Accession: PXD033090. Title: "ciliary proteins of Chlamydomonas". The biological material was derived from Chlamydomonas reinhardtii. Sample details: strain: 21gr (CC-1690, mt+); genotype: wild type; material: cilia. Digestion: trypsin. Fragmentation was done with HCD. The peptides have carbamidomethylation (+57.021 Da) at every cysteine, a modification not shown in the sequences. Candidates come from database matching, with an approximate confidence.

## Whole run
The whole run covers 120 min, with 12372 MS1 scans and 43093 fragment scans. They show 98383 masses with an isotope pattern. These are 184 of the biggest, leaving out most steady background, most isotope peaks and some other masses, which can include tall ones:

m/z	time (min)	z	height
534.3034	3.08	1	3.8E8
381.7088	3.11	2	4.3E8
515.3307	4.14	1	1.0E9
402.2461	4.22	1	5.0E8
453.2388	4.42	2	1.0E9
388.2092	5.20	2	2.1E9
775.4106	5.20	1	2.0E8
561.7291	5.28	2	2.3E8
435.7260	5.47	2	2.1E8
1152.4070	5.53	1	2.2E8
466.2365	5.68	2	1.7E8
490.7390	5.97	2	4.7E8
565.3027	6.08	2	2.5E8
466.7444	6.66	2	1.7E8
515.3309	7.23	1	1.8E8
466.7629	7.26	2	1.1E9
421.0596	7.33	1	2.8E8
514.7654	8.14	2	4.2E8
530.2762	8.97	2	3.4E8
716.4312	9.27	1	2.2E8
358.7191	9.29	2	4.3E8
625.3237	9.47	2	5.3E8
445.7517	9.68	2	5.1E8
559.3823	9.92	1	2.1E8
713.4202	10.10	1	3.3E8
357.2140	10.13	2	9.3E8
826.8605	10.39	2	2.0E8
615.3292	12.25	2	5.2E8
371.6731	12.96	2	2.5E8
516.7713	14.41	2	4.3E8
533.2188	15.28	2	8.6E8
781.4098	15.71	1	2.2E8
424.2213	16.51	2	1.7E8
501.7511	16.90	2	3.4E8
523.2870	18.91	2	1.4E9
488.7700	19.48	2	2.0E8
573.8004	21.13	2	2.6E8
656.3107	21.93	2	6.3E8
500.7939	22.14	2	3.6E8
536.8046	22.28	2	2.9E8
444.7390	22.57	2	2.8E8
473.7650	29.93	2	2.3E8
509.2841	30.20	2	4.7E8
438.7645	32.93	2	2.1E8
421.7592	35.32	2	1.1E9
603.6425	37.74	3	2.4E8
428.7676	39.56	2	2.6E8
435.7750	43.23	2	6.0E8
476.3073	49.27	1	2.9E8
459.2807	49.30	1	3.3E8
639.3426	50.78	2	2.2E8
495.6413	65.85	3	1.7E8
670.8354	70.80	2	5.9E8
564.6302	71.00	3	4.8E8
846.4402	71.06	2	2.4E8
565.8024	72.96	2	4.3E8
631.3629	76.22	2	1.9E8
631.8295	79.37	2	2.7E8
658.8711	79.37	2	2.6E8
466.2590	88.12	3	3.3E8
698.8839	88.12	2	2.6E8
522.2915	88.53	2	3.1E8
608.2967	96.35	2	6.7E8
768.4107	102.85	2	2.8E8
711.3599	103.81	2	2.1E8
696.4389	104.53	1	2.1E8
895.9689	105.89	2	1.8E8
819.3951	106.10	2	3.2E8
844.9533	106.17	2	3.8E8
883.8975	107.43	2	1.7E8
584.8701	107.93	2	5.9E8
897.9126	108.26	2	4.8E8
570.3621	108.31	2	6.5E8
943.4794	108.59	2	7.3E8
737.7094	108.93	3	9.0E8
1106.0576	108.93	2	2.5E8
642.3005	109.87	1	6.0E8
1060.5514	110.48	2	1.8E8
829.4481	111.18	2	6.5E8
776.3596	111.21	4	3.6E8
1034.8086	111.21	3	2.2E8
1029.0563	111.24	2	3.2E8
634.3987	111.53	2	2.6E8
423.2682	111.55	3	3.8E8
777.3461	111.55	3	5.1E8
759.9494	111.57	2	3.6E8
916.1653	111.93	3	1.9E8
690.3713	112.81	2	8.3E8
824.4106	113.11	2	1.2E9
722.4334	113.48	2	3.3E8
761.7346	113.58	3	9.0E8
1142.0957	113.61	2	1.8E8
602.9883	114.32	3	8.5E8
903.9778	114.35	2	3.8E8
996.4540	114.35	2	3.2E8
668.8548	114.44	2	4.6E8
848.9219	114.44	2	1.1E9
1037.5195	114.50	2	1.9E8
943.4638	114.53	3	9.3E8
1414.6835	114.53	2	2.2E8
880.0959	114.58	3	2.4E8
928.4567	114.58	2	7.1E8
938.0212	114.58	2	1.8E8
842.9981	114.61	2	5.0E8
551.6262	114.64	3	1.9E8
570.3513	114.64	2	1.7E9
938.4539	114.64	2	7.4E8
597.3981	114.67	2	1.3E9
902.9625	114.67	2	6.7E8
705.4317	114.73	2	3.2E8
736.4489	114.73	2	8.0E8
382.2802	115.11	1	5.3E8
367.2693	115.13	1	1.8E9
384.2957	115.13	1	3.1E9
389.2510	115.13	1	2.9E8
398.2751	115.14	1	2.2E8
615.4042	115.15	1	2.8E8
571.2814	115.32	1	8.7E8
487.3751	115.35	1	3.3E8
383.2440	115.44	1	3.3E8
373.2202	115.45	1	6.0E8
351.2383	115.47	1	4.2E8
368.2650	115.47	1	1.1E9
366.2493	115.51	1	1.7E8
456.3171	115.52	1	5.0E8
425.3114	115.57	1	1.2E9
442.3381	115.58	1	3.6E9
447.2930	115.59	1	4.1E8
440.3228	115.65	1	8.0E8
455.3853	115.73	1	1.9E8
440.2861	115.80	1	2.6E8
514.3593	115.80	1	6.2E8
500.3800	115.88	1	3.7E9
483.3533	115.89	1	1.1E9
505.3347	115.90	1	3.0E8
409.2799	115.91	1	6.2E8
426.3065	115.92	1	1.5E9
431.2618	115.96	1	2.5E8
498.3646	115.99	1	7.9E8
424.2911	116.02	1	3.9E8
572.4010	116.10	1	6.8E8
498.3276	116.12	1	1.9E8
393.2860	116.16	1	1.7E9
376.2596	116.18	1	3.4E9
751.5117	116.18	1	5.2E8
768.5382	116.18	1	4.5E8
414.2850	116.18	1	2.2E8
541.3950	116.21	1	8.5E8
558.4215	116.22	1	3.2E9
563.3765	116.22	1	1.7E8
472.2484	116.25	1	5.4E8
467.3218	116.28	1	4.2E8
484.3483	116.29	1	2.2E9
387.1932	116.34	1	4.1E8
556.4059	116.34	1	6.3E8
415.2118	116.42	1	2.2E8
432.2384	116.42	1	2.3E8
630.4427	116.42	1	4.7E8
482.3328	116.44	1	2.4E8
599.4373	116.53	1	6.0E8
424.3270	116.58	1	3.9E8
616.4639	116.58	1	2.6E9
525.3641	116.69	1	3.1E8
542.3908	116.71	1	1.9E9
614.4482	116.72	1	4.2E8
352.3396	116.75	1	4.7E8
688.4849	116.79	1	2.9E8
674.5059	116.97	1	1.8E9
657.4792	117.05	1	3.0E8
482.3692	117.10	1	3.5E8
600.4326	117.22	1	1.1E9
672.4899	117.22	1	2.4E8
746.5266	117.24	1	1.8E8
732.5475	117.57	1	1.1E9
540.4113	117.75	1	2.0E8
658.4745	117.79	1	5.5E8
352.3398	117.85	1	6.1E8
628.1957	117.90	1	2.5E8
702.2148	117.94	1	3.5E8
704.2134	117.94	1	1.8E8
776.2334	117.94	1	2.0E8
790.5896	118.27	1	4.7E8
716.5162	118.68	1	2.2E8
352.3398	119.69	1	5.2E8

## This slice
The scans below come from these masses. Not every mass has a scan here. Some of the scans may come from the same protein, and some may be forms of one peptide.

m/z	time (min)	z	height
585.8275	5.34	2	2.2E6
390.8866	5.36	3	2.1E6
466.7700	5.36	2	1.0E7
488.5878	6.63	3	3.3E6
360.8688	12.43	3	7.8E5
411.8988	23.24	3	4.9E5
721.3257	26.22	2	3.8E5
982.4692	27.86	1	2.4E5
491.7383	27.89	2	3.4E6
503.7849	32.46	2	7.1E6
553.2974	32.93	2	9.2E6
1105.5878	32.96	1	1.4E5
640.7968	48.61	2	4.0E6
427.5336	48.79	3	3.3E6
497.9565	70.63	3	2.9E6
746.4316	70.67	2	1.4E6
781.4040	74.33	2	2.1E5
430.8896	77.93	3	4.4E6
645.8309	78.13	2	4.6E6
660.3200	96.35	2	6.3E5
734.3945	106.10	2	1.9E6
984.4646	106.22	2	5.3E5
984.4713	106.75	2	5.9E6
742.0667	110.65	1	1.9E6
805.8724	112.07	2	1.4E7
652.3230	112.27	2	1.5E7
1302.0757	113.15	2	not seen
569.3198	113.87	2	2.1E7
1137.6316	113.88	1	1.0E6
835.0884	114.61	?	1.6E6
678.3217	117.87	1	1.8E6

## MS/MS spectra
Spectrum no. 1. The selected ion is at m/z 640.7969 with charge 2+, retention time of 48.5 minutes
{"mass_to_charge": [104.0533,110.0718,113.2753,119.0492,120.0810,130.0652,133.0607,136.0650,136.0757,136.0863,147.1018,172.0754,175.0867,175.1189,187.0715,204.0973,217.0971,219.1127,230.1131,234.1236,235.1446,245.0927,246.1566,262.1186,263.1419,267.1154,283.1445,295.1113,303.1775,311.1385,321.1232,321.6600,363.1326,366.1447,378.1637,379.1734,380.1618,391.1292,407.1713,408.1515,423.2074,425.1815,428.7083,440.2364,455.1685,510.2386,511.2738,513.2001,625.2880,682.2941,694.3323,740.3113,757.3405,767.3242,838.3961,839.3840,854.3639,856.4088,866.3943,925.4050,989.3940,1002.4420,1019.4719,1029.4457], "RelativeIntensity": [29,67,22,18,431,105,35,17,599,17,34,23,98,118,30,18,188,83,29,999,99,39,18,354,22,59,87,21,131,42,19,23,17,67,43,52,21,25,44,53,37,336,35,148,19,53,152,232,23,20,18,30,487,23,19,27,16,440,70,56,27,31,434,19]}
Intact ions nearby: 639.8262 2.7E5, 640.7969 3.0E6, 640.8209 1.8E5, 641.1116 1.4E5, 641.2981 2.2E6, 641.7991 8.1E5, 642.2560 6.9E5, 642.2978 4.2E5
Interpretation: NFYVDMAHGAR [0.99]
Annotation: a2 (234.1236); Imm-Y (136.0757); y7 (757.3405); y8 (856.4088); y9 (1019.4719); Imm-F (120.0810); b2 (262.1186); b3 (425.1815); y5 (511.2738); y4 (440.2364); y3 (303.1775); y1 (175.1189); FY-CO internal (283.1445); Imm-H (110.0718); y9²⁺ (510.2386); b3-NH3 (408.1515); y7²⁺ (379.1734); b3-H2O (407.1713); YVD internal (378.1637); FY internal (311.1385); b2-NH3 (245.0927); y4-NH3 (423.2074); y8²⁺ (428.7083); y9-NH3 (1002.4420); y7-NH3 (740.3113); Imm-M (104.0533); y8-NH3 (839.3840); y6²⁺ (321.6600); y6-NH3 (625.2880); DMAH internal (455.1685); y8-H2O (838.3961); y2 (246.1566)

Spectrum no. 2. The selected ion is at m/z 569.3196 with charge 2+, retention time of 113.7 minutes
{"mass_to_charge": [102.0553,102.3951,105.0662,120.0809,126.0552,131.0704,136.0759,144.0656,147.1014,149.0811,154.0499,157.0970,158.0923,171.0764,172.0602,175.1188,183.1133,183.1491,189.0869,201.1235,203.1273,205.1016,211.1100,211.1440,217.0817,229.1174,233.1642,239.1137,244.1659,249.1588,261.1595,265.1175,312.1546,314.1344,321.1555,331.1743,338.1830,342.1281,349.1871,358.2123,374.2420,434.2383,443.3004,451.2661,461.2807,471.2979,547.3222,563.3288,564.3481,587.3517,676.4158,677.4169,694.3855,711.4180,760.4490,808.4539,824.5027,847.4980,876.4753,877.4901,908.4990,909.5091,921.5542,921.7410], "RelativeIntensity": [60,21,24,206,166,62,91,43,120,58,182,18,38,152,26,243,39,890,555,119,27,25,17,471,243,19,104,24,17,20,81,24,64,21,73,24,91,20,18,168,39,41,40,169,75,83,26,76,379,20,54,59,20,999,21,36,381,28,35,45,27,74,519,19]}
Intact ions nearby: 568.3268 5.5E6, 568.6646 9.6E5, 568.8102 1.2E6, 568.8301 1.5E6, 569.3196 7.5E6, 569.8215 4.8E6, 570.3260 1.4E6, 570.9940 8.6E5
Interpretation: SEPLFLLYR [0.99]
Annotation: y5 (711.4180); PL-CO internal (183.1491); a2 (189.0869); y7 (921.5542); PL internal (211.1440); y6 (824.5027); y4 (564.3481); y1 (175.1188); b2 (217.0817); Imm-F (120.0809); y3 (451.2661); PLF internal (358.2123); LF-CO internal (233.1642); Imm-Y (136.0759); y2 (338.1830); PLFL internal (471.2979); LF internal (261.1595); y7²⁺ (461.2807); y2-NH3 (321.1555); Imm-E (102.0553); y3-NH3 (434.2383); LFL internal (374.2420); y1-NH3 (158.0923); y4-NH3 (547.3222); b3 (314.1344); y5-NH3 (694.3855)

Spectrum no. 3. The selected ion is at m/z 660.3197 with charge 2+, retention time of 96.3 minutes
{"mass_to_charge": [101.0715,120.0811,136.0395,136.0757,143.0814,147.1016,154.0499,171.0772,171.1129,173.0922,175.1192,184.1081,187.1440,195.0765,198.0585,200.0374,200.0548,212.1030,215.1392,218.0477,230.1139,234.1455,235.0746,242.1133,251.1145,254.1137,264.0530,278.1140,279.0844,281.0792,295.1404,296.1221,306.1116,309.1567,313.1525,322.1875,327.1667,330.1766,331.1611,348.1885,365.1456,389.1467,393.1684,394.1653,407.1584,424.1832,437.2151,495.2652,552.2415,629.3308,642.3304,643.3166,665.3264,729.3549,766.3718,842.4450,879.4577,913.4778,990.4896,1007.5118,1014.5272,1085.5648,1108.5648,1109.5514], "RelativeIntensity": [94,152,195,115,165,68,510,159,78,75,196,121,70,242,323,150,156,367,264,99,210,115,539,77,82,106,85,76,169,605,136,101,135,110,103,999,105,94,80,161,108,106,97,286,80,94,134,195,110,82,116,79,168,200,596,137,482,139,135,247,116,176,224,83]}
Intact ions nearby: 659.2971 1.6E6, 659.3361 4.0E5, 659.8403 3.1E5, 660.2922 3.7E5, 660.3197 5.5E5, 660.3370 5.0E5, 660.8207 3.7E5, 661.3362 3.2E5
Interpretation: SM(+15.99)ATALSFFNSK [0.99]
Annotation: b2 (235.0746); y6 (729.3549); y4 (495.2652); y10 (1085.5648); y3 (348.1885); b2-CH4SO (171.0772); Imm-F (120.0811); y8 (913.4778); y7 (842.4450); b3 (306.1116); y5 (642.3304); y9 (1014.5272); y2 (234.1455); b4-H2O (389.1467); y3-H2O (330.1766); b4 (407.1584); y3-NH3 (331.1611); b3-CH4SO (242.1133); a3 (278.1140)
Likely also present: NPTQITLDDFR (2+), giving y1 (175.1192); b2 (212.1030); b3 (313.1525); y2 (322.1875); y3 (437.2151); y4 (552.2415); y5 (665.3264); y6 (766.3718); y7 (879.4577); y8 (1007.5118); y9 (1108.5648)

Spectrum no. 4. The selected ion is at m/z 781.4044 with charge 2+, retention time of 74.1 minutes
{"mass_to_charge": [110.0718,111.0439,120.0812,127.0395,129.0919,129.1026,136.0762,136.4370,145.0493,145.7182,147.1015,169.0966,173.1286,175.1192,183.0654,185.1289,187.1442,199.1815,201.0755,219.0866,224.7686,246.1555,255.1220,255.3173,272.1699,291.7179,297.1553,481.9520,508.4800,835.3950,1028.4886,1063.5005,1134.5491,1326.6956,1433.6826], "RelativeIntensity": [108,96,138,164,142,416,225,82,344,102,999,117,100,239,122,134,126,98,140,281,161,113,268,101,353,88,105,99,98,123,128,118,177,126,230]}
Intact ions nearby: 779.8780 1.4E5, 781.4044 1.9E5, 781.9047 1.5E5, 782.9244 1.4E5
Interpretation: KGELADLQEQFQR [0.90]
Annotation: y1 (175.1192); y12 (1433.6826); y9 (1134.5491); Imm-F (120.0812); y6 (835.3950); y8 (1063.5005); b2-NH3 (169.0966); b3-H2O (297.1553)

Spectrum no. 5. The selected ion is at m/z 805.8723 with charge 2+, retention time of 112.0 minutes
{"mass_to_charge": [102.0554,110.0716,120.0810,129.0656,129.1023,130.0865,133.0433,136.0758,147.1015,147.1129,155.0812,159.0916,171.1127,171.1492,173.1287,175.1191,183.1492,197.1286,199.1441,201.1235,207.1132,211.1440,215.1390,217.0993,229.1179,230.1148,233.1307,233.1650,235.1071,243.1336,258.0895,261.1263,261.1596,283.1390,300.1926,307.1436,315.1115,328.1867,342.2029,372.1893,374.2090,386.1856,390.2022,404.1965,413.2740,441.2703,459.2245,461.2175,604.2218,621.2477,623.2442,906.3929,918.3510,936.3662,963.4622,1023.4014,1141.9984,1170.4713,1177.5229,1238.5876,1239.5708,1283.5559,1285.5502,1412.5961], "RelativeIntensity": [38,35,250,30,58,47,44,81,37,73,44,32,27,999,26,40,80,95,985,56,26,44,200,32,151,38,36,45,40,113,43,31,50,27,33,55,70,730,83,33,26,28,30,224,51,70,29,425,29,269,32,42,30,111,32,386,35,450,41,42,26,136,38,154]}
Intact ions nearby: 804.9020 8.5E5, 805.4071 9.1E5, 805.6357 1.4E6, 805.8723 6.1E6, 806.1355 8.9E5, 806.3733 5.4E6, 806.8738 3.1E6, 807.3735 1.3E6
Interpretation: VVEIFSEWCGPCK [0.99]
Annotation: a2 (171.1492); b2 (199.1441); b3 (328.1867); y9 (1170.4713); y4 (461.2175); y8 (1023.4014); y5 (621.2477); Imm-F (120.0810); y3 (404.1965); EI-CO internal (215.1390); y11 (1412.5961); VE internal (229.1179); y10 (1283.5559); EI internal (243.1336); y7 (936.3662); VEI internal (342.2029); y1 (147.1129); b4 (441.2703); CGP internal (315.1115); y1-H2O (129.1023); VE-CO internal (201.1235); y2 (307.1436); a4 (413.2740); IF internal (261.1596); y1-NH3 (130.0865); IF-CO internal (233.1650); Imm-C(cam) (133.0433); GP internal (155.0812); PC internal (258.0895); FS internal (235.1071); Imm-E (102.0554); EIF-H2O internal (372.1893); a3 (300.1926); Imm-W (159.0916); FS-H2O internal (217.0993); y7-H2O (918.3510); EIF internal (390.2022); y5-NH3 (604.2218); y3-H2O (386.1856); FS-CO internal (207.1132)

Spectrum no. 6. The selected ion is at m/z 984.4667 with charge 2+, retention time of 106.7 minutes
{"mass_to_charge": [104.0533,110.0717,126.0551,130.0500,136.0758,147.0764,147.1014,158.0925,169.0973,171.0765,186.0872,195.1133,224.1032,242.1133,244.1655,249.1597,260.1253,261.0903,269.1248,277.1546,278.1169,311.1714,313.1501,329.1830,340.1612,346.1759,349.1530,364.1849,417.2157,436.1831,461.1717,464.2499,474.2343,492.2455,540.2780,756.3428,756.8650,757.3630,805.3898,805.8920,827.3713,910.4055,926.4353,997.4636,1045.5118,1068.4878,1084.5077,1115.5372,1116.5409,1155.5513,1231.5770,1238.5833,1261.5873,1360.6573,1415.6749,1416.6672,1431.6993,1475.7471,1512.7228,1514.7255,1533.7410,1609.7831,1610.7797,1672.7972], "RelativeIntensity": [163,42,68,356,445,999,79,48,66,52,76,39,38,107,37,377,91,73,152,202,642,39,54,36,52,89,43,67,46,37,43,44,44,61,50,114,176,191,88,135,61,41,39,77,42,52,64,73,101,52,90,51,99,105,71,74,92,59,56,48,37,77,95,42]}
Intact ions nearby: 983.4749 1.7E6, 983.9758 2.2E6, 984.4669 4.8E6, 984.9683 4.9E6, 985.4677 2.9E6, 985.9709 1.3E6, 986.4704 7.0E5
Interpretation: YLSAGIATMHSEVATSAMQ [0.99]
Annotation: y1 (147.0764); y2 (278.1169); Imm-Y (136.0758); a2 (249.1597); y1-NH3 (130.0500); b2 (277.1546); Imm-M (104.0533); ATS-H2O internal (242.1133); b13 (1360.6573); b12 (1261.5873); b14 (1431.6993); ATS internal (260.1253); b3-H2O (346.1759); y2-NH3 (261.0903); b3 (364.1849); b5 (492.2455); b15-H2O (1514.7255); b4-H2O (417.2157); b5-H2O (474.2343); a5 (464.2499); y3 (349.1530); Imm-H (110.0717); b10 (1045.5118); b17-H2O (1672.7972); y4 (436.1831); LSAG internal (329.1830)

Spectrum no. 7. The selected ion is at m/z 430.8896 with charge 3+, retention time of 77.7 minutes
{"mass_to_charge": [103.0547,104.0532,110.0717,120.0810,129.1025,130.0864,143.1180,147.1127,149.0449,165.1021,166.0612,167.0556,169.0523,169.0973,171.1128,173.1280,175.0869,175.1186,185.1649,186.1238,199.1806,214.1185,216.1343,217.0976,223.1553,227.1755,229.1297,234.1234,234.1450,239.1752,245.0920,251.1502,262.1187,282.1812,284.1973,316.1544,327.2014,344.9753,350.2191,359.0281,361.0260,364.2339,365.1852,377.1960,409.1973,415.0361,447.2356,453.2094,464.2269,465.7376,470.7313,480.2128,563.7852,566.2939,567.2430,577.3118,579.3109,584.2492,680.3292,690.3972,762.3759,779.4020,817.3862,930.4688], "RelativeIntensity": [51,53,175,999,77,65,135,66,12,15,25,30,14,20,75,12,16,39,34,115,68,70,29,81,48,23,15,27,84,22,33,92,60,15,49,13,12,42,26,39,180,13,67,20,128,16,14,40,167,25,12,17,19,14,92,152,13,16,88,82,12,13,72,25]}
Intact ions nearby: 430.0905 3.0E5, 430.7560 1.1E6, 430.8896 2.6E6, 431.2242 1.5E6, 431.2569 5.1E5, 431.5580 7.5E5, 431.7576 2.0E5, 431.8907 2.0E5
Interpretation: FNVIHISDMSK [0.99]
Annotation: Imm-F (120.0810); Imm-H (110.0717); y7²⁺ (409.1973); NV-CO internal (186.1238); y5 (567.2430); IH internal (251.1502); y6 (680.3292); y2 (234.1450); y1-H2O (129.1025); y7 (817.3862); NV internal (214.1185); y3 (365.1852); y1 (147.1127); y1-NH3 (130.0864); b2 (262.1187); Imm-M (104.0532); IH-CO internal (223.1553); HISD internal (453.2094); b2-NH3 (245.0920); y2-H2O (216.1343); a2 (234.1234); VIH internal (350.2191); y8 (930.4688); y8²⁺ (465.7376); y10-NH3²⁺ (563.7852); y4 (480.2128); IHI internal (364.2339); NVI internal (327.2014)

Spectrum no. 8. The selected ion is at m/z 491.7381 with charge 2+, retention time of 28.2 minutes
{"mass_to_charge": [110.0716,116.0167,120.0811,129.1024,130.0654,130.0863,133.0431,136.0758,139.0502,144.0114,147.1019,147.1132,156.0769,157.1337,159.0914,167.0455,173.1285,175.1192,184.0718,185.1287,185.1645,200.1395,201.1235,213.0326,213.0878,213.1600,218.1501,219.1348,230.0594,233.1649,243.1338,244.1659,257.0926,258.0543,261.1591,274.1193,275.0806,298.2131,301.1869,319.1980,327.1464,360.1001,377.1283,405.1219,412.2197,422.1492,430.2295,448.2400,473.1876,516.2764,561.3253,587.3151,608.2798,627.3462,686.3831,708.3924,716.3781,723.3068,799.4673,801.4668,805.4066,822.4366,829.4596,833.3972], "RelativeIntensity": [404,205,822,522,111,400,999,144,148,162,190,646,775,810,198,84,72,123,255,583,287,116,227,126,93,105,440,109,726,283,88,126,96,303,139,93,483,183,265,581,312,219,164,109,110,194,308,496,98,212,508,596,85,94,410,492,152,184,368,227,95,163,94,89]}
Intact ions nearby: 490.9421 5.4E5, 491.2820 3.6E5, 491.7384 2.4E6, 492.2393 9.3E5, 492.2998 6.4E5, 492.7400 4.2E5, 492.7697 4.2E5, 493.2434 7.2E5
Interpretation: CNFLETAK [0.99]
Annotation: a1 (133.0431); Imm-F (120.0811); y1 (147.1132); y3 (319.1980); y1-H2O (129.1024); y5 (561.3253); y4 (448.2400); y6 (708.3924); b2 (275.0806); y2 (218.1501); y1-NH3 (130.0863); y4-H2O (430.2295); b2-NH3 (258.0543); FL-CO internal (233.1649); y3-H2O (301.1869); y2-NH3 (201.1235); b3 (422.1492); y7 (822.4366); FL internal (261.1591); y2-H2O (200.1395); b3-NH3 (405.1219); y7-NH3 (805.4066); LE internal (243.1338)
Likely also present: AILVASGAGPK (2+), giving b2 (185.1287); y2 (244.1659); b3 (298.2131); y6 (516.2764); y7 (587.3151); y8 (686.3831); y9 (799.4673)

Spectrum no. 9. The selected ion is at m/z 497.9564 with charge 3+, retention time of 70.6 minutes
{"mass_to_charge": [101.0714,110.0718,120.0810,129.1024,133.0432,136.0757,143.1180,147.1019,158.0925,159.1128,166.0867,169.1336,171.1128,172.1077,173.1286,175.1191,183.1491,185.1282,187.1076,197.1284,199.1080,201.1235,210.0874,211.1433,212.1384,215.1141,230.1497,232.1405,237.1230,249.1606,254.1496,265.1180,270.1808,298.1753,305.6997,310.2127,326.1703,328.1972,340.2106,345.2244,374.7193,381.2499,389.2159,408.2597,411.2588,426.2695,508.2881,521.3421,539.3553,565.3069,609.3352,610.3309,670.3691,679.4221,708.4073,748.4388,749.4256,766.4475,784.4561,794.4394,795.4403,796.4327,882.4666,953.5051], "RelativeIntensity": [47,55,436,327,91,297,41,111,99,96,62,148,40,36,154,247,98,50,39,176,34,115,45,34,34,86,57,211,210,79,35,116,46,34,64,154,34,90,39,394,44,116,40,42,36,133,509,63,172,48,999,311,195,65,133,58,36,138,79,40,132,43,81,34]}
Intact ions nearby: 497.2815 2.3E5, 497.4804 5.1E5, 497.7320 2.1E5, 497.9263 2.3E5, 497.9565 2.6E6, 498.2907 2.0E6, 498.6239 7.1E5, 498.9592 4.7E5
Interpretation: KTPVLASSVTYIGR [0.99]
Annotation: y5 (609.3352); y4 (508.2881); y3 (345.2244); Imm-Y (136.0757); y1 (175.1191); y2 (232.1405); TY-CO internal (237.1230); PV internal (197.1284); b5 (539.3553); PVL internal (310.2127); VT-CO internal (173.1286); PV-CO internal (169.1336); b8-H2O (766.4475); y6 (708.4073); b4 (426.2695); y7 (795.4403); TY internal (265.1180); PVLA internal (381.2499); VT internal (201.1235); y1-NH3 (158.0925); SV-CO internal (159.1128); y3-NH3 (328.1972); y2-NH3 (215.1141); y8 (882.4666); b8 (784.4561); b6²⁺ (305.6997); b5-H2O (521.3421); b2 (230.1497); LA internal (185.1282); b5²⁺ (270.1808); b4-H2O (408.2597); IG-CO internal (143.1180); y7-H2O²⁺ (389.2159); IG internal (171.1128); b7-H2O²⁺ (340.2106); SV internal (187.1076); TPVL internal (411.2588); TP internal (199.1080); b2-H2O (212.1384); TPV internal (298.1753); y9 (953.5051)

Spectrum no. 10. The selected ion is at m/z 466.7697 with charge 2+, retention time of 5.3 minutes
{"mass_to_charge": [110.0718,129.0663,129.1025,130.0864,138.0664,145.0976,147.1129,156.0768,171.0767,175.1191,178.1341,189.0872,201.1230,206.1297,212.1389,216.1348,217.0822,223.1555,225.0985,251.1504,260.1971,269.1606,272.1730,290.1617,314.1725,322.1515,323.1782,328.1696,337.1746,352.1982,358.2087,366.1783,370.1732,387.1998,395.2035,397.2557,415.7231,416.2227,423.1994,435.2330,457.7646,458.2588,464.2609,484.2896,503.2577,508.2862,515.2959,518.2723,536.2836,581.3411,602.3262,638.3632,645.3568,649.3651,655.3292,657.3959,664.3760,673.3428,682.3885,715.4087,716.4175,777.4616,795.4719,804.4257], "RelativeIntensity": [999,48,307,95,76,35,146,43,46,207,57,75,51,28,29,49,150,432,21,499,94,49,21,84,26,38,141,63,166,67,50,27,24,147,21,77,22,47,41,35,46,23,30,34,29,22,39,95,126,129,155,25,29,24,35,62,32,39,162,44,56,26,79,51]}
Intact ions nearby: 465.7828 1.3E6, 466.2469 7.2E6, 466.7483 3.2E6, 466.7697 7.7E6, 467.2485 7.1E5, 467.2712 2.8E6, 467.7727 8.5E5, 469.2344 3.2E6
Interpretation: HLTPSHLK [0.99]
Annotation: Imm-H (110.0718); b2 (251.1504); a2 (223.1555); y1-H2O (129.1025); b6²⁺ (337.1746); y6 (682.3885); y1 (147.1129); y5 (581.3411); b5 (536.2836); b5-H2O (518.2723); y1-NH3 (130.0864); y2 (260.1971); y7 (795.4719); y3 (397.2557); b3 (352.1982); b6-H2O²⁺ (328.1696); precursor-H2O²⁺ (457.7646); TPSH internal (423.1994); b6 (673.3428); PSH internal (322.1515); PSHL internal (435.2330); b6-H2O (655.3292); y4 (484.2896); y6-H2O (664.3760); y7-H2O (777.4616); precursor-NH3²⁺ (458.2588); a5 (508.2862); SH internal (225.0985)
Likely also present: TDLSKPDR (2+), giving y1 (175.1191); b2 (217.0822); y3 (387.1998); y4 (515.2959); y5 (602.3262); y6 (715.4087)

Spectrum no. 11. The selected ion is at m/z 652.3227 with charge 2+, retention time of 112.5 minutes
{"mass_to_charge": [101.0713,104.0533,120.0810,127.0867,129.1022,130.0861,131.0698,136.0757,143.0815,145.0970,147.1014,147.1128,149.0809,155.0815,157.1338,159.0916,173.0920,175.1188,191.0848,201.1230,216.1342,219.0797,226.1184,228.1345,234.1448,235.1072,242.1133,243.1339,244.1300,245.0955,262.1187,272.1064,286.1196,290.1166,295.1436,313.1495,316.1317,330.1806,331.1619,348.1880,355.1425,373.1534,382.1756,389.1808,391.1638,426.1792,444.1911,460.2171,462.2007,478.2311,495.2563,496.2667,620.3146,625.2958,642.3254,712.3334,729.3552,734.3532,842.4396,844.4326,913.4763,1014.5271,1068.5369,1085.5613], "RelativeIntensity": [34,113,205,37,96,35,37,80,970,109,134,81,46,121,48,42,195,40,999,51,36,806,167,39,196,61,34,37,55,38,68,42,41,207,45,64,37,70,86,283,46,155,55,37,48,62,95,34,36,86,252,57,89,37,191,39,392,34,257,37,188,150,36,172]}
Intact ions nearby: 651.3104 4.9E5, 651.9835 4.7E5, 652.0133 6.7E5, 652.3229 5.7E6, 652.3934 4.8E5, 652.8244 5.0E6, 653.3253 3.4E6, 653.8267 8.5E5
Compared with scan 3, the neutral mass is about 15.99 Da lighter. Shared peaks include scan 3's y3, y4, y5, y6, y7, y8, y9 and y10. Shifted by that mass: scan 3's b2 to 219.0797, b3 to 290.1166, b4 to 391.1638.
Interpretation: SMATALSFFNSK [0.99]
Annotation: a2 (191.0848); b2 (219.0797); y6 (729.3552); y3 (348.1880); y7 (842.4396); y4 (495.2563); b3 (290.1166); Imm-F (120.0810); y2 (234.1448); AT internal (173.0920); y5 (642.3254); y8 (913.4763); y10 (1085.5613); ATA-H2O internal (226.1184); b4-H2O (373.1534); y9 (1014.5271); AT-H2O internal (155.0815); Imm-M (104.0533); AT-CO internal (145.0970); y1-H2O (129.1022); b5-H2O (444.1911); y4-NH3 (478.2311); y3-NH3 (331.1619); y1 (147.1128); y3-H2O (330.1806); a3 (262.1187); SF internal (235.1072); ATA internal (244.1300); SFF internal (382.1756); LS internal (201.1230); b4 (391.1638); FF internal (295.1436); b3-H2O (272.1064); y6-NH3 (712.3334); y5-NH3 (625.2958); y10-NH3 (1068.5369); b5 (462.2007); y2-H2O (216.1342); y1-NH3 (130.0861)

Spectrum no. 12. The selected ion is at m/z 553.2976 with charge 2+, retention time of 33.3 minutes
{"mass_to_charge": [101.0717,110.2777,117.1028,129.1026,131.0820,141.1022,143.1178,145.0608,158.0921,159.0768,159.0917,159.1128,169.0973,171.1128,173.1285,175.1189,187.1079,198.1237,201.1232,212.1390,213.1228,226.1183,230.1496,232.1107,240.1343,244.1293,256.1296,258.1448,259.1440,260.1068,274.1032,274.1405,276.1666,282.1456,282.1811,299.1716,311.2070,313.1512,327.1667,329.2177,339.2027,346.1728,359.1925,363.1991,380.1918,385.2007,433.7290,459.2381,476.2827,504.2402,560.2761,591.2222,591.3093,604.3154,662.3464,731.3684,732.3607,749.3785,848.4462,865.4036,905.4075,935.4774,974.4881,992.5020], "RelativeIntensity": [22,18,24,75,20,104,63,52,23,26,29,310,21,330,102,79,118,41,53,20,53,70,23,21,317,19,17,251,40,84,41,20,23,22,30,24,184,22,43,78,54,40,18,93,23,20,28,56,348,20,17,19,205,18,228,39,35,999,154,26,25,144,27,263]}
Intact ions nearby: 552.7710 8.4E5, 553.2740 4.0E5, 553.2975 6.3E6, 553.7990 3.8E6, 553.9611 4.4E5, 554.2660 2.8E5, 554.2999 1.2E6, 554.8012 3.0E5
Interpretation: LGSVSADISTR [0.99]
Annotation: y7 (749.3785); y4 (476.2827); b2 (171.1128); b3-H2O (240.1343); SV-CO internal (159.1128); y10 (992.5020); b3 (258.1448); y6 (662.3464); y5 (591.3093); y8 (848.4462); y9 (935.4774); SV internal (187.1079); IS-CO internal (173.1285); y3 (363.1991); y1 (175.1189); GSV-H2O internal (226.1183); a2 (143.1178); y9-H2O²⁺ (459.2381); b4-H2O (339.2027); IS internal (201.1232); GS internal (145.0608); SAD internal (274.1032); y3-NH3 (346.1728); y7-H2O (731.3684); y10-H2O (974.4881); SA internal (159.0768); y2 (276.1666); y1-NH3 (158.0921); a3 (230.1496); SV-H2O internal (169.0973); SA-CO internal (131.0820); SVS internal (274.1405); GSV internal (244.1293); SVS-H2O internal (256.1296)

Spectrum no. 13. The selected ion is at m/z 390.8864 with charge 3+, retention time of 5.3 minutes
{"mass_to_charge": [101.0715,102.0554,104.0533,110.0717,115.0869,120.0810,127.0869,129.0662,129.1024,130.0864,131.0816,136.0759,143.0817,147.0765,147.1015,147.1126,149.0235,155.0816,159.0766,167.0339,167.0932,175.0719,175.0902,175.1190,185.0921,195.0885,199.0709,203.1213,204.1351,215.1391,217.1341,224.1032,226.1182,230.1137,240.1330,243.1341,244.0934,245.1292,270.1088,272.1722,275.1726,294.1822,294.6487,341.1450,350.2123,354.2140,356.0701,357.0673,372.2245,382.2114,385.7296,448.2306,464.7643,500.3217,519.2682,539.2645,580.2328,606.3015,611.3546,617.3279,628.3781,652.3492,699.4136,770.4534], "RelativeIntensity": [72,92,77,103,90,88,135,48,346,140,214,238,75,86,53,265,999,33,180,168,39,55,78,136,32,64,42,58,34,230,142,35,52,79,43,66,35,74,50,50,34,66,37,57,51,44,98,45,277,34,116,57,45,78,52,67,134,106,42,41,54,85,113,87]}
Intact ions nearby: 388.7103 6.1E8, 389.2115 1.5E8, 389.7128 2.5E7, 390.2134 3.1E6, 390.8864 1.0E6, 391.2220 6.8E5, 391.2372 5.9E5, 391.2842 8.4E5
Interpretation: LESAAAQKPGAK [0.99]
Annotation: y1-H2O (129.1024); y4 (372.2245); y1 (147.1126); a2 (215.1391); y1-NH3 (130.0864); y8²⁺ (385.7296); y7 (699.4136); Imm-E (102.0554); y8 (770.4534); SAA internal (230.1137); y5 (500.3217); Imm-Q (101.0715); b2 (243.1341); y6 (628.3781); PGA internal (226.1182); y7²⁺ (350.2123); y10²⁺ (464.7643); y4-H2O (354.2140); y6-NH3 (611.3546); y3 (275.1726)

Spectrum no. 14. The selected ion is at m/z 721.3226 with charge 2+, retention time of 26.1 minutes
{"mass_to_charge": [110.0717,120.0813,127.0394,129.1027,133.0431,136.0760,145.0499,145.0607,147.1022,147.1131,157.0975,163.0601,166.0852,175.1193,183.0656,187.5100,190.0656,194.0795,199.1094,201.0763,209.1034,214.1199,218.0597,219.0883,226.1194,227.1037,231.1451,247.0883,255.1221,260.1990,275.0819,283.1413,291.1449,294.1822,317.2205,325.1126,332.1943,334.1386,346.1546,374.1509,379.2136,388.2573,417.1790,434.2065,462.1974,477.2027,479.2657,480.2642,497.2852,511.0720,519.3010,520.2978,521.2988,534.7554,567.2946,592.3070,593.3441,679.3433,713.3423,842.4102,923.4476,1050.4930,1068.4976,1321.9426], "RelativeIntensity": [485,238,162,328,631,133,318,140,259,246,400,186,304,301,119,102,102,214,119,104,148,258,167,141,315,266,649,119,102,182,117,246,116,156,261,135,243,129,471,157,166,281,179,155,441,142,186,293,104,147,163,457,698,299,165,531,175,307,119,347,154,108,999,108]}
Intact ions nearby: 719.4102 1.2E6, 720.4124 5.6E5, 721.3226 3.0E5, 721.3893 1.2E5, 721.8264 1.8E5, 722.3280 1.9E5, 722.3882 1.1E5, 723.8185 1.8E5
Interpretation: VGGCPEYSPYGQK [0.99]
Annotation: y9 (1068.4976); Imm-C(cam) (133.0431); y5 (592.3070); a4 (346.1546); b2 (157.0975); y7 (842.4102); a2 (129.1027); y6 (679.3433); y9²⁺ (534.7554); b3 (214.1199); y1 (147.1131); y3 (332.1943); b4 (374.1509); PEYS internal (477.2027); Imm-Y (136.0760); GGC internal (275.0819); y9-H2O (1050.4930)

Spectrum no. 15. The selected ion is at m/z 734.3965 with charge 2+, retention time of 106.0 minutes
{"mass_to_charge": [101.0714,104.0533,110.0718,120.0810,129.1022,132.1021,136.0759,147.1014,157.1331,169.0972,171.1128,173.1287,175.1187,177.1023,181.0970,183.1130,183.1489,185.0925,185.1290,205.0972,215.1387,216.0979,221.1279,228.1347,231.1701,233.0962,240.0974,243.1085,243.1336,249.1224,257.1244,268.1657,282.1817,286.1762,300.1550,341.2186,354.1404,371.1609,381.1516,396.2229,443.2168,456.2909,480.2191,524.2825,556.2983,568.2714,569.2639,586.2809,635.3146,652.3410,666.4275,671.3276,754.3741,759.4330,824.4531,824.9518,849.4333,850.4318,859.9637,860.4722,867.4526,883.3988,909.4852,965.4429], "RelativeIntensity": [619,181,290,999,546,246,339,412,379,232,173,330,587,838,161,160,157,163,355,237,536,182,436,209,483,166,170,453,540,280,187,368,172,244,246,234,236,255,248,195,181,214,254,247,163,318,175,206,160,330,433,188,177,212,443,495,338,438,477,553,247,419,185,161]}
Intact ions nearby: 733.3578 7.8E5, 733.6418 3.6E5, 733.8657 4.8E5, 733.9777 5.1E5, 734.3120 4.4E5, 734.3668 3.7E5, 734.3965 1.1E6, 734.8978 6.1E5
Interpretation: IEGANTPALNQQVL [0.99]
Annotation: Imm-Q (101.0714); b2 (243.1336); a2 (215.1387); y2 (231.1701); b9-NH3 (850.4318); b9-H2O (849.4333); b6-H2O (568.2714); b9 (867.4526); y1 (132.1021); b3 (300.1550); y3-H2O (341.2186); b6 (586.2809); b8 (754.3741); b6-NH3 (569.2639)

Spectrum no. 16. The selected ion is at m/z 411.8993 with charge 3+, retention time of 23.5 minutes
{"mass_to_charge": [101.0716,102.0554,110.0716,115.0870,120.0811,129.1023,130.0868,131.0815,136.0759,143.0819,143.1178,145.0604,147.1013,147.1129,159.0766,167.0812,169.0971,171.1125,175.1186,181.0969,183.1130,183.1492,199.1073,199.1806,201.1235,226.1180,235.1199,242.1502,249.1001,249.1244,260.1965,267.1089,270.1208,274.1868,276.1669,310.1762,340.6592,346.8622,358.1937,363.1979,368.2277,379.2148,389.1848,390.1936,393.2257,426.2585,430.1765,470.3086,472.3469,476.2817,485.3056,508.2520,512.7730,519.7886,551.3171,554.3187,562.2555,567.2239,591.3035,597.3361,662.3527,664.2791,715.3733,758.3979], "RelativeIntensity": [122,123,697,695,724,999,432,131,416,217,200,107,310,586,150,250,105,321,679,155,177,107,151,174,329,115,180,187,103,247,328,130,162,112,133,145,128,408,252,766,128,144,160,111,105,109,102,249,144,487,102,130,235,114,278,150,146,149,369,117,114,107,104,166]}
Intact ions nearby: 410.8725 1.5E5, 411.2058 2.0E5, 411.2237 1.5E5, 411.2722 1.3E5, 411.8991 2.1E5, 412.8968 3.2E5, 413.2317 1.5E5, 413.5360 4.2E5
Compared with scan 12, this peptide measures about 128.10 Da heavier. Shared peaks include that scan's y1, y2, y3, y4, y5 and y6.
Interpretation: KLGSVSADISTR [0.99]
Annotation: y3 (363.1979); y1 (175.1186); y4 (476.2817); y5 (591.3035); b8 (758.3979); b6-H2O (554.3187); y2 (276.1669); b4-H2O (368.2277); y6 (662.3527); b5 (485.3056)

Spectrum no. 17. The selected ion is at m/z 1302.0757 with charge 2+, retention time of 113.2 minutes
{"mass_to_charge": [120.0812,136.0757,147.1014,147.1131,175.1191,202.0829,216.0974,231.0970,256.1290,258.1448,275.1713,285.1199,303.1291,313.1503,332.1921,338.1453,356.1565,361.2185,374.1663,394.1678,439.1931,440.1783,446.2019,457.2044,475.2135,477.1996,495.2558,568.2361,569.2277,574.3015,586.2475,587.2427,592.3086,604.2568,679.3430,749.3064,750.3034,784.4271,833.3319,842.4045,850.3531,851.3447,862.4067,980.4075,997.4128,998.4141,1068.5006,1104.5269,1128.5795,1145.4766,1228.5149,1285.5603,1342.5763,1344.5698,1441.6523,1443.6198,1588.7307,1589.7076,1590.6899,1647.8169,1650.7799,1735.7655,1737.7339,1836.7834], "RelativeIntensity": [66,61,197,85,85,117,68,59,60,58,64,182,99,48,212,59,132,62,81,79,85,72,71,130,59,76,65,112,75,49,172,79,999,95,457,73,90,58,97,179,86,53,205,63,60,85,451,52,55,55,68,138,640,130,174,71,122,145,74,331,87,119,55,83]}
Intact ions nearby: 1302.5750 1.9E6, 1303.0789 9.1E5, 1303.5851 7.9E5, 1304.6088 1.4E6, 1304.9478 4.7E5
Compared with scan 14, the neutral mass is about 1161.51 Da heavier. Recurring here: that scan's y1, y3, y5, y6, y7 and y9.
Interpretation: SNTATEYTFFVGGCPEYSPYGQK [0.99]
Annotation: y5 (592.3086); y12 (1342.5763); y6 (679.3430); y9 (1068.5006); y3 (332.1921); b3-H2O (285.1199); y7 (842.4045); y13 (1441.6523); b6-H2O (586.2475); y11 (1285.5603); b4-H2O (356.1565); b5-H2O (457.2044); y14 (1588.7307); y15 (1735.7655); b2 (202.0829); b3 (303.1291); b6 (604.2568); b7-NH3 (750.3034); b8-H2O (850.3531); b9-NH3 (998.4141); y1 (147.1131); b4 (374.1663); PEYS internal (477.1996); b7-H2O (749.3064); PYGQ internal (446.2019); y10 (1228.5149); NT internal (216.0974); Imm-F (120.0812); y4 (495.2558); y2 (275.1713); Imm-Y (136.0757); b9-H2O (997.4128); TE internal (231.0970); b5 (475.2135); y2-NH3 (258.1448); b10-NH3 (1145.4766); b8-NH3 (851.3447)

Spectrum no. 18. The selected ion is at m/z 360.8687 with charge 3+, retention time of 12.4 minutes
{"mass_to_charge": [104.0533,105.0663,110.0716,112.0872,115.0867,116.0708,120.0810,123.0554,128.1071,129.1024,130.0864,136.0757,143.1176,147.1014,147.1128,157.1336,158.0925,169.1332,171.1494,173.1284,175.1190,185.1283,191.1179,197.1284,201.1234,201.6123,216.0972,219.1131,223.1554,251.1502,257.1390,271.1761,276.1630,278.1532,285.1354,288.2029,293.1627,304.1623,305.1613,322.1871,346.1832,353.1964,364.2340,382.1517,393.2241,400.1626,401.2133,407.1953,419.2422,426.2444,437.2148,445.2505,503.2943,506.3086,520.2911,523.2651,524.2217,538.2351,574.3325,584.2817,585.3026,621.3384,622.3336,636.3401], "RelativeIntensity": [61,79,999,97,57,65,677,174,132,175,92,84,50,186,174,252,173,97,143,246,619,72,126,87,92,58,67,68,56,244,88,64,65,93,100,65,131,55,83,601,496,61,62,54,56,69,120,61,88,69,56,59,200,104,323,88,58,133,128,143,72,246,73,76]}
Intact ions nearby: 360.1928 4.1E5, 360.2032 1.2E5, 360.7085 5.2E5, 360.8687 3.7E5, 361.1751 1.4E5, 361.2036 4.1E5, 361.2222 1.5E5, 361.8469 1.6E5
Interpretation: LHISGGAVGGGR [0.90]
Annotation: Imm-H (110.0716); y1 (175.1190); y4 (346.1832); b2 (251.1502); y1-NH3 (158.0925); Imm-R-NH3 (112.0872); b7 (636.3401); b3 (364.2340); y5 (445.2505); a2 (223.1554)

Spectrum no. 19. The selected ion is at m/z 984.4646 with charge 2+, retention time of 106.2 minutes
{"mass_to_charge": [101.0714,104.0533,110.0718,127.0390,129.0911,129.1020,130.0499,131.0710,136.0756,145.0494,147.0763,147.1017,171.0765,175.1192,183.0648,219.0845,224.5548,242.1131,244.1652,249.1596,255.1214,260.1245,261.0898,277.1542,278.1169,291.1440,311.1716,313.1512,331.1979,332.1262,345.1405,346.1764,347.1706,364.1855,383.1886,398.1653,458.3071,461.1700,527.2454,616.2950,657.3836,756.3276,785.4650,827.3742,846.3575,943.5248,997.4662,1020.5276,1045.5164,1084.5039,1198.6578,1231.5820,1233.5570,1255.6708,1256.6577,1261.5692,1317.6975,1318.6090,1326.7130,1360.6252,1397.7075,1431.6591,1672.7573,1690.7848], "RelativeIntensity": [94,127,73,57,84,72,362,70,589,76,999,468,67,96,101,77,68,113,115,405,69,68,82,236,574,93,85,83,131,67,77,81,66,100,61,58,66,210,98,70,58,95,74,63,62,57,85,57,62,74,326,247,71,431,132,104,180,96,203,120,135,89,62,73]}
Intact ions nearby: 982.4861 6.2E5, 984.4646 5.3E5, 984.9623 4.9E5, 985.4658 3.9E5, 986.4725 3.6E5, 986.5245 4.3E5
The same precursor as scan 6. Recurring here: scan 6's b2, b3, b10, y1 and y2.
Interpretation: YLSAGIATMHSEVATSAMQ [0.90]
Annotation: y1 (147.0763); Imm-Y (136.0756); y2 (278.1169); a2 (249.1596); y1-NH3 (130.0499); b2 (277.1542); Imm-M (104.0533); ATS-H2O internal (242.1131); b3 (364.1855); Imm-Q (101.0714); y2-NH3 (261.0898); b3-H2O (346.1764); Imm-H (110.0718); ATS internal (260.1245); y3-NH3 (332.1262); b10 (1045.5164)

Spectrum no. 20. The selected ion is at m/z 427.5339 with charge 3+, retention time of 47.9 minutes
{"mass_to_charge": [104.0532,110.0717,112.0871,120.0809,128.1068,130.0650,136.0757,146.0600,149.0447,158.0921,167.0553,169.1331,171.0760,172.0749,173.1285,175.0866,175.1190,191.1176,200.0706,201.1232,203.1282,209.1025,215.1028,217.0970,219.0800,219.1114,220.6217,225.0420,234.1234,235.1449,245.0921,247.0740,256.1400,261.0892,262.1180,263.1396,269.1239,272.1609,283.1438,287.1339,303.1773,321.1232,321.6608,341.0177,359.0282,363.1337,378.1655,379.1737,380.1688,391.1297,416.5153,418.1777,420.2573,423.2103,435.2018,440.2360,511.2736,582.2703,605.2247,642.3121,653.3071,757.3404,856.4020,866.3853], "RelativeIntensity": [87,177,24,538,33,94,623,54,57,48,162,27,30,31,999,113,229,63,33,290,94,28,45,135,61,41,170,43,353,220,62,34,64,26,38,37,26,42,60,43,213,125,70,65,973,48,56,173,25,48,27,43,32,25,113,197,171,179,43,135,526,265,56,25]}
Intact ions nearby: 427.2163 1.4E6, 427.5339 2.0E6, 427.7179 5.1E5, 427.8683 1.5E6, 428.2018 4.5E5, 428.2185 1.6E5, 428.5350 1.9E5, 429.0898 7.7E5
The same neutral mass as scan 1, in a different charge state. The peaks in common include scan 1's y1, y3, y4, y5, y6²⁺, y7, y7²⁺ and y8.
Interpretation: NFYVDMAHGAR [0.99]
Annotation: Imm-Y (136.0757); Imm-F (120.0809); a2 (234.1234); y7 (757.3404); y1 (175.1190); YV-CO internal (235.1449); y3 (303.1773); y4 (440.2360); Imm-H (110.0717); y7²⁺ (379.1737); y5 (511.2736); y4²⁺ (220.6217); y6 (642.3121); Imm-M (104.0532); y6²⁺ (321.6608); y5²⁺ (256.1400); b2-NH3 (245.0921); DM-CO internal (219.0800); YVD internal (378.1655); y8 (856.4020); y1-NH3 (158.0921); VD internal (215.1028); b2 (262.1180); YV internal (263.1396); DM internal (247.0740); AH internal (209.1025); y4-NH3 (423.2103); Imm-R-NH3 (112.0871)

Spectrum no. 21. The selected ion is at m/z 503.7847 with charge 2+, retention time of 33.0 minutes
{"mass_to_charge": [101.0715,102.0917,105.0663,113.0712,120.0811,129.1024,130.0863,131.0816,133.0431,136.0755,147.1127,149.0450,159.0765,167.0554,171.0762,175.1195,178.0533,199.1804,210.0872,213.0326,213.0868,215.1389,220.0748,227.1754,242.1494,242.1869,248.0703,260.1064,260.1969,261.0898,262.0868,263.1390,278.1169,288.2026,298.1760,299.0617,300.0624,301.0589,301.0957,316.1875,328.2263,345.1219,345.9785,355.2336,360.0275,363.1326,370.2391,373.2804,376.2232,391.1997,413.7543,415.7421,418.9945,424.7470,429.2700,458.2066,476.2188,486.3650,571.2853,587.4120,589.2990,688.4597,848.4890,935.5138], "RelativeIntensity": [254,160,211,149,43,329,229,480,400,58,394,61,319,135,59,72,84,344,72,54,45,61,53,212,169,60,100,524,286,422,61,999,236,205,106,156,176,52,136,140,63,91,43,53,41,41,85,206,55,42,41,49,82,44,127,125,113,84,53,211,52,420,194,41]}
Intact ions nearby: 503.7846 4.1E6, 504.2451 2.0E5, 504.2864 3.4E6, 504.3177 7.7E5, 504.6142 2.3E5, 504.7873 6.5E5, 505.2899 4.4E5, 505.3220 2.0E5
Interpretation: ASCTTIIIK [0.99]
Annotation: a2 (131.0816); y6 (688.4597); Imm-C(cam) (133.0431); y1 (147.1127); y1-H2O (129.1024); b2 (159.0765); y2 (260.1969); y1-NH3 (130.0863); y5 (587.4120); y3 (373.2804); y7 (848.4890); TTI internal (316.1875); b3-H2O (301.0957); TTII internal (429.2700); CTTI internal (476.2188); TTI-H2O internal (298.1760); CTT-H2O internal (345.1219); y4 (486.3650); y2-H2O (242.1869); y7-H2O²⁺ (415.7421); y7²⁺ (424.7470); y8 (935.5138); CTT internal (363.1326)

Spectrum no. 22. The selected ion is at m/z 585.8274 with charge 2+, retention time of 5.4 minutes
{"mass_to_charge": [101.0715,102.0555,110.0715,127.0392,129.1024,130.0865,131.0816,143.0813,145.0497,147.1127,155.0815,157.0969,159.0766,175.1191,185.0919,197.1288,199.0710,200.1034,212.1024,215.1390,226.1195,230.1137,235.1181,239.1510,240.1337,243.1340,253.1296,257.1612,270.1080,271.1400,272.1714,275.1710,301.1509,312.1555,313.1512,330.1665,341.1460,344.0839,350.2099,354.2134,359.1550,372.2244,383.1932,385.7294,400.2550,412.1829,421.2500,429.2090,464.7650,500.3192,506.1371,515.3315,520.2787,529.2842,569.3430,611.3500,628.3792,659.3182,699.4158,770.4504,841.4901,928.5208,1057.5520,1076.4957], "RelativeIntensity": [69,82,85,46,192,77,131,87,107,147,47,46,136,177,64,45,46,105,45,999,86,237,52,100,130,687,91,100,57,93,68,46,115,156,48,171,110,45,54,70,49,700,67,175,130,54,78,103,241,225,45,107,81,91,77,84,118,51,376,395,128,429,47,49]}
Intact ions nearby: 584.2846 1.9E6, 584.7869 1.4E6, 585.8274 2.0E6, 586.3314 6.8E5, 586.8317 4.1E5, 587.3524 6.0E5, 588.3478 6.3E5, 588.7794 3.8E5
Same neutral mass as scan 13, in a different charge state and at about the same time. Recurring here: that scan's y4, y5, y6, y7, y7²⁺, y8, y8²⁺ and y10²⁺.
Interpretation: LESAAAQKPGAK [0.99]
Annotation: a2 (215.1390); y4 (372.2244); b2 (243.1340); y10 (928.5208); y8 (770.4504); y7 (699.4158); y10²⁺ (464.7650); SAA internal (230.1137); y5 (500.3192); y1-H2O (129.1024); y8²⁺ (385.7294); b3 (330.1665); b3-H2O (312.1555); y1 (147.1127); SA internal (159.0766); SA-CO internal (131.0816); y9 (841.4901); y6 (628.3792); SAAA internal (301.1509); AQ internal (200.1034); y3-H2O (257.1612); AAQ internal (271.1400); y11²⁺ (529.2842); AA internal (143.0813); PGA internal (226.1195); y6-NH3 (611.3500); Imm-E (102.0555); y11-H2O²⁺ (520.2787); y9²⁺ (421.2500); y1-NH3 (130.0865); y4-H2O (354.2134); Imm-Q (101.0715); b4-H2O (383.1932); y7²⁺ (350.2099); ESAA internal (359.1550); PG internal (155.0815); y3 (275.1710); SAA-H2O internal (212.1024)

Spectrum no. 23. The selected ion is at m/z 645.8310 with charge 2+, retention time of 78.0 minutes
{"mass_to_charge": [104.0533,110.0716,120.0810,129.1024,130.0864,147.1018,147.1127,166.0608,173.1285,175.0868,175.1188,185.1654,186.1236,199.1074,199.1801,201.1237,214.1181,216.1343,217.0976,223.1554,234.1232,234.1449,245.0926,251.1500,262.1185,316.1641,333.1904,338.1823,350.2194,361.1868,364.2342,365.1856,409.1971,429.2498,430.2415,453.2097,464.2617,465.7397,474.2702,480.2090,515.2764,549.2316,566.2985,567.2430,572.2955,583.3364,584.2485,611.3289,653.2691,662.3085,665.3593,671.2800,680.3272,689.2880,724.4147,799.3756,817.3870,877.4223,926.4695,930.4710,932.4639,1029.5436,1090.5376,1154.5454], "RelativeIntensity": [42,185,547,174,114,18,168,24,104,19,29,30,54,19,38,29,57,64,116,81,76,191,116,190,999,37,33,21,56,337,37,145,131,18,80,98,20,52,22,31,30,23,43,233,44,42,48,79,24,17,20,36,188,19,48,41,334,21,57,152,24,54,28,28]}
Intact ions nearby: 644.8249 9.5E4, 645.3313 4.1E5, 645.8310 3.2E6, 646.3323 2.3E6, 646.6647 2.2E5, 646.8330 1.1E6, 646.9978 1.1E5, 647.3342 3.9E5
Same neutral mass as scan 7, at another charge and at about the same time. The peaks in common include that scan's y3, y4, y5, y6, y7, y7²⁺, y8 and y8²⁺.
Interpretation: FNVIHISDMSK [0.99]
Annotation: b2 (262.1185); Imm-F (120.0810); b3 (361.1868); y7 (817.3870); y5 (567.2430); y2 (234.1449); IH internal (251.1500); y6 (680.3272); Imm-H (110.0716); y1-H2O (129.1024); y1 (147.1127); y8 (930.4710); y3 (365.1856); y7²⁺ (409.1971); b2-NH3 (245.0926); y1-NH3 (130.0864); IS-CO internal (173.1285); HISD internal (453.2097); IH-CO internal (223.1554); b5 (611.3289); a2 (234.1232); y2-H2O (216.1343); b8 (926.4695); NV internal (214.1181); VIH internal (350.2194); y9 (1029.5436); NV-CO internal (186.1236); y8²⁺ (465.7397); b6 (724.4147); y10²⁺ (572.2955); a5 (583.3364); Imm-M (104.0533); y7-H2O (799.3756); IHI internal (364.2342); a3 (333.1904); y4 (480.2090); y9²⁺ (515.2764); IS internal (201.1237); y5-H2O (549.2316); b4 (474.2702); HIS internal (338.1823); NVIH internal (464.2617)

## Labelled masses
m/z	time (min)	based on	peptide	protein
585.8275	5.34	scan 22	LESAAAQKPGAK	FLA10
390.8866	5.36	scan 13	LESAAAQKPGAK	FLA10
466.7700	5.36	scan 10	HLTPSHLK	UspA domain-containing protein (A0A2K3DZW6)
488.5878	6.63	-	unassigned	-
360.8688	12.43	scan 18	LHISGGAVGGGR	Serine/threonine-protein phosphatase (A0A2K3E839)
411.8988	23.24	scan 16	KLGSVSADISTR	UspA domain-containing protein (A0A2K3DZW6)
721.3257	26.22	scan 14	VGGCPEYSPYGQK	YHYH domain-containing protein (A0A2K3DA91)
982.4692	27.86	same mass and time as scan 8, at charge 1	CNFLETAK	Dynein 16 kDa light chain, flagellar outer arm (Q39592)
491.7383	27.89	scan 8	CNFLETAK	Dynein 16 kDa light chain, flagellar outer arm (Q39592)
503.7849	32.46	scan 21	ASCTTIIIK	UspA domain-containing protein (A0A2K3DZW6)
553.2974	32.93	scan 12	LGSVSADISTR	UspA domain-containing protein (A0A2K3DZW6)
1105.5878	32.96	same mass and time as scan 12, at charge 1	LGSVSADISTR	UspA domain-containing protein (A0A2K3DZW6)
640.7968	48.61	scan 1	NFYVDMAHGAR	UspA domain-containing protein (A0A2K3DZW6)
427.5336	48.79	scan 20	NFYVDMAHGAR	UspA domain-containing protein (A0A2K3DZW6)
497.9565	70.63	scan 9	KTPVLASSVTYIGR	YHYH domain-containing protein (A0A2K3DA91)
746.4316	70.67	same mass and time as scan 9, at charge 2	KTPVLASSVTYIGR	YHYH domain-containing protein (A0A2K3DA91)
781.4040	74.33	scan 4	KGELADLQEQFQR	FLA10
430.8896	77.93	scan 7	FNVIHISDMSK	UspA domain-containing protein (A0A2K3DZW6)
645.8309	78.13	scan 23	FNVIHISDMSK	UspA domain-containing protein (A0A2K3DZW6)
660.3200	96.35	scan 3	SM(+15.99)ATALSFFNSK	UspA domain-containing protein (A0A2K3DZW6)
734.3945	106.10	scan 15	IEGANTPALNQQVL	Dynein 16 kDa light chain, flagellar outer arm (Q39592)
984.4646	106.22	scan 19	YLSAGIATMHSEVATSAMQ	UspA domain-containing protein (A0A2K3DZW6)
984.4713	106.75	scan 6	YLSAGIATMHSEVATSAMQ	UspA domain-containing protein (A0A2K3DZW6)
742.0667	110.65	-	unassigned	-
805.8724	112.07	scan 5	VVEIFSEWCGPCK	Dynein 16 kDa light chain, flagellar outer arm (Q39592)
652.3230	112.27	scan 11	SMATALSFFNSK	UspA domain-containing protein (A0A2K3DZW6)
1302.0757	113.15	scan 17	SNTATEYTFFVGGCPEYSPYGQK	YHYH domain-containing protein (A0A2K3DA91)
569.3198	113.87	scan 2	SEPLFLLYR	Dynein 16 kDa light chain, flagellar outer arm (Q39592)
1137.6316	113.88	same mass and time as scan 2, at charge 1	SEPLFLLYR	Dynein 16 kDa light chain, flagellar outer arm (Q39592)
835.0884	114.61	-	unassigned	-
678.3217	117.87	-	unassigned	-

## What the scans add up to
- Scans 1, 3, 6, 7, 10, 11, 12, 16, 19, 20, 21 and 23: 8 peptides of UspA domain-containing protein (CHLRE_03g211521v5, A0A2K3DZW6). These scans cover residues 59-70, 75-85, 91-109, 287-307 and 317-335 of its 335 residues.
- Scans 2, 5, 8 and 15: 4 peptides of Dynein 16 kDa light chain, flagellar outer arm (Q39592). These scans cover residues 29-41, 70-77, 83-91 and 99-112 of its 156 residues.
- Scans 4, 13 and 22: 2 peptides of Kinesin-like protein FLA10 (FLA10, P46869). These scans cover residues 231-242 and 590-602 of its 786 residues.
- Scans 9, 14 and 17: 3 peptides of YHYH domain-containing protein (CHLRE_10g437000v5, A0A2K3DA91). These scans cover residues 44-66 and 82-95 of its 380 residues.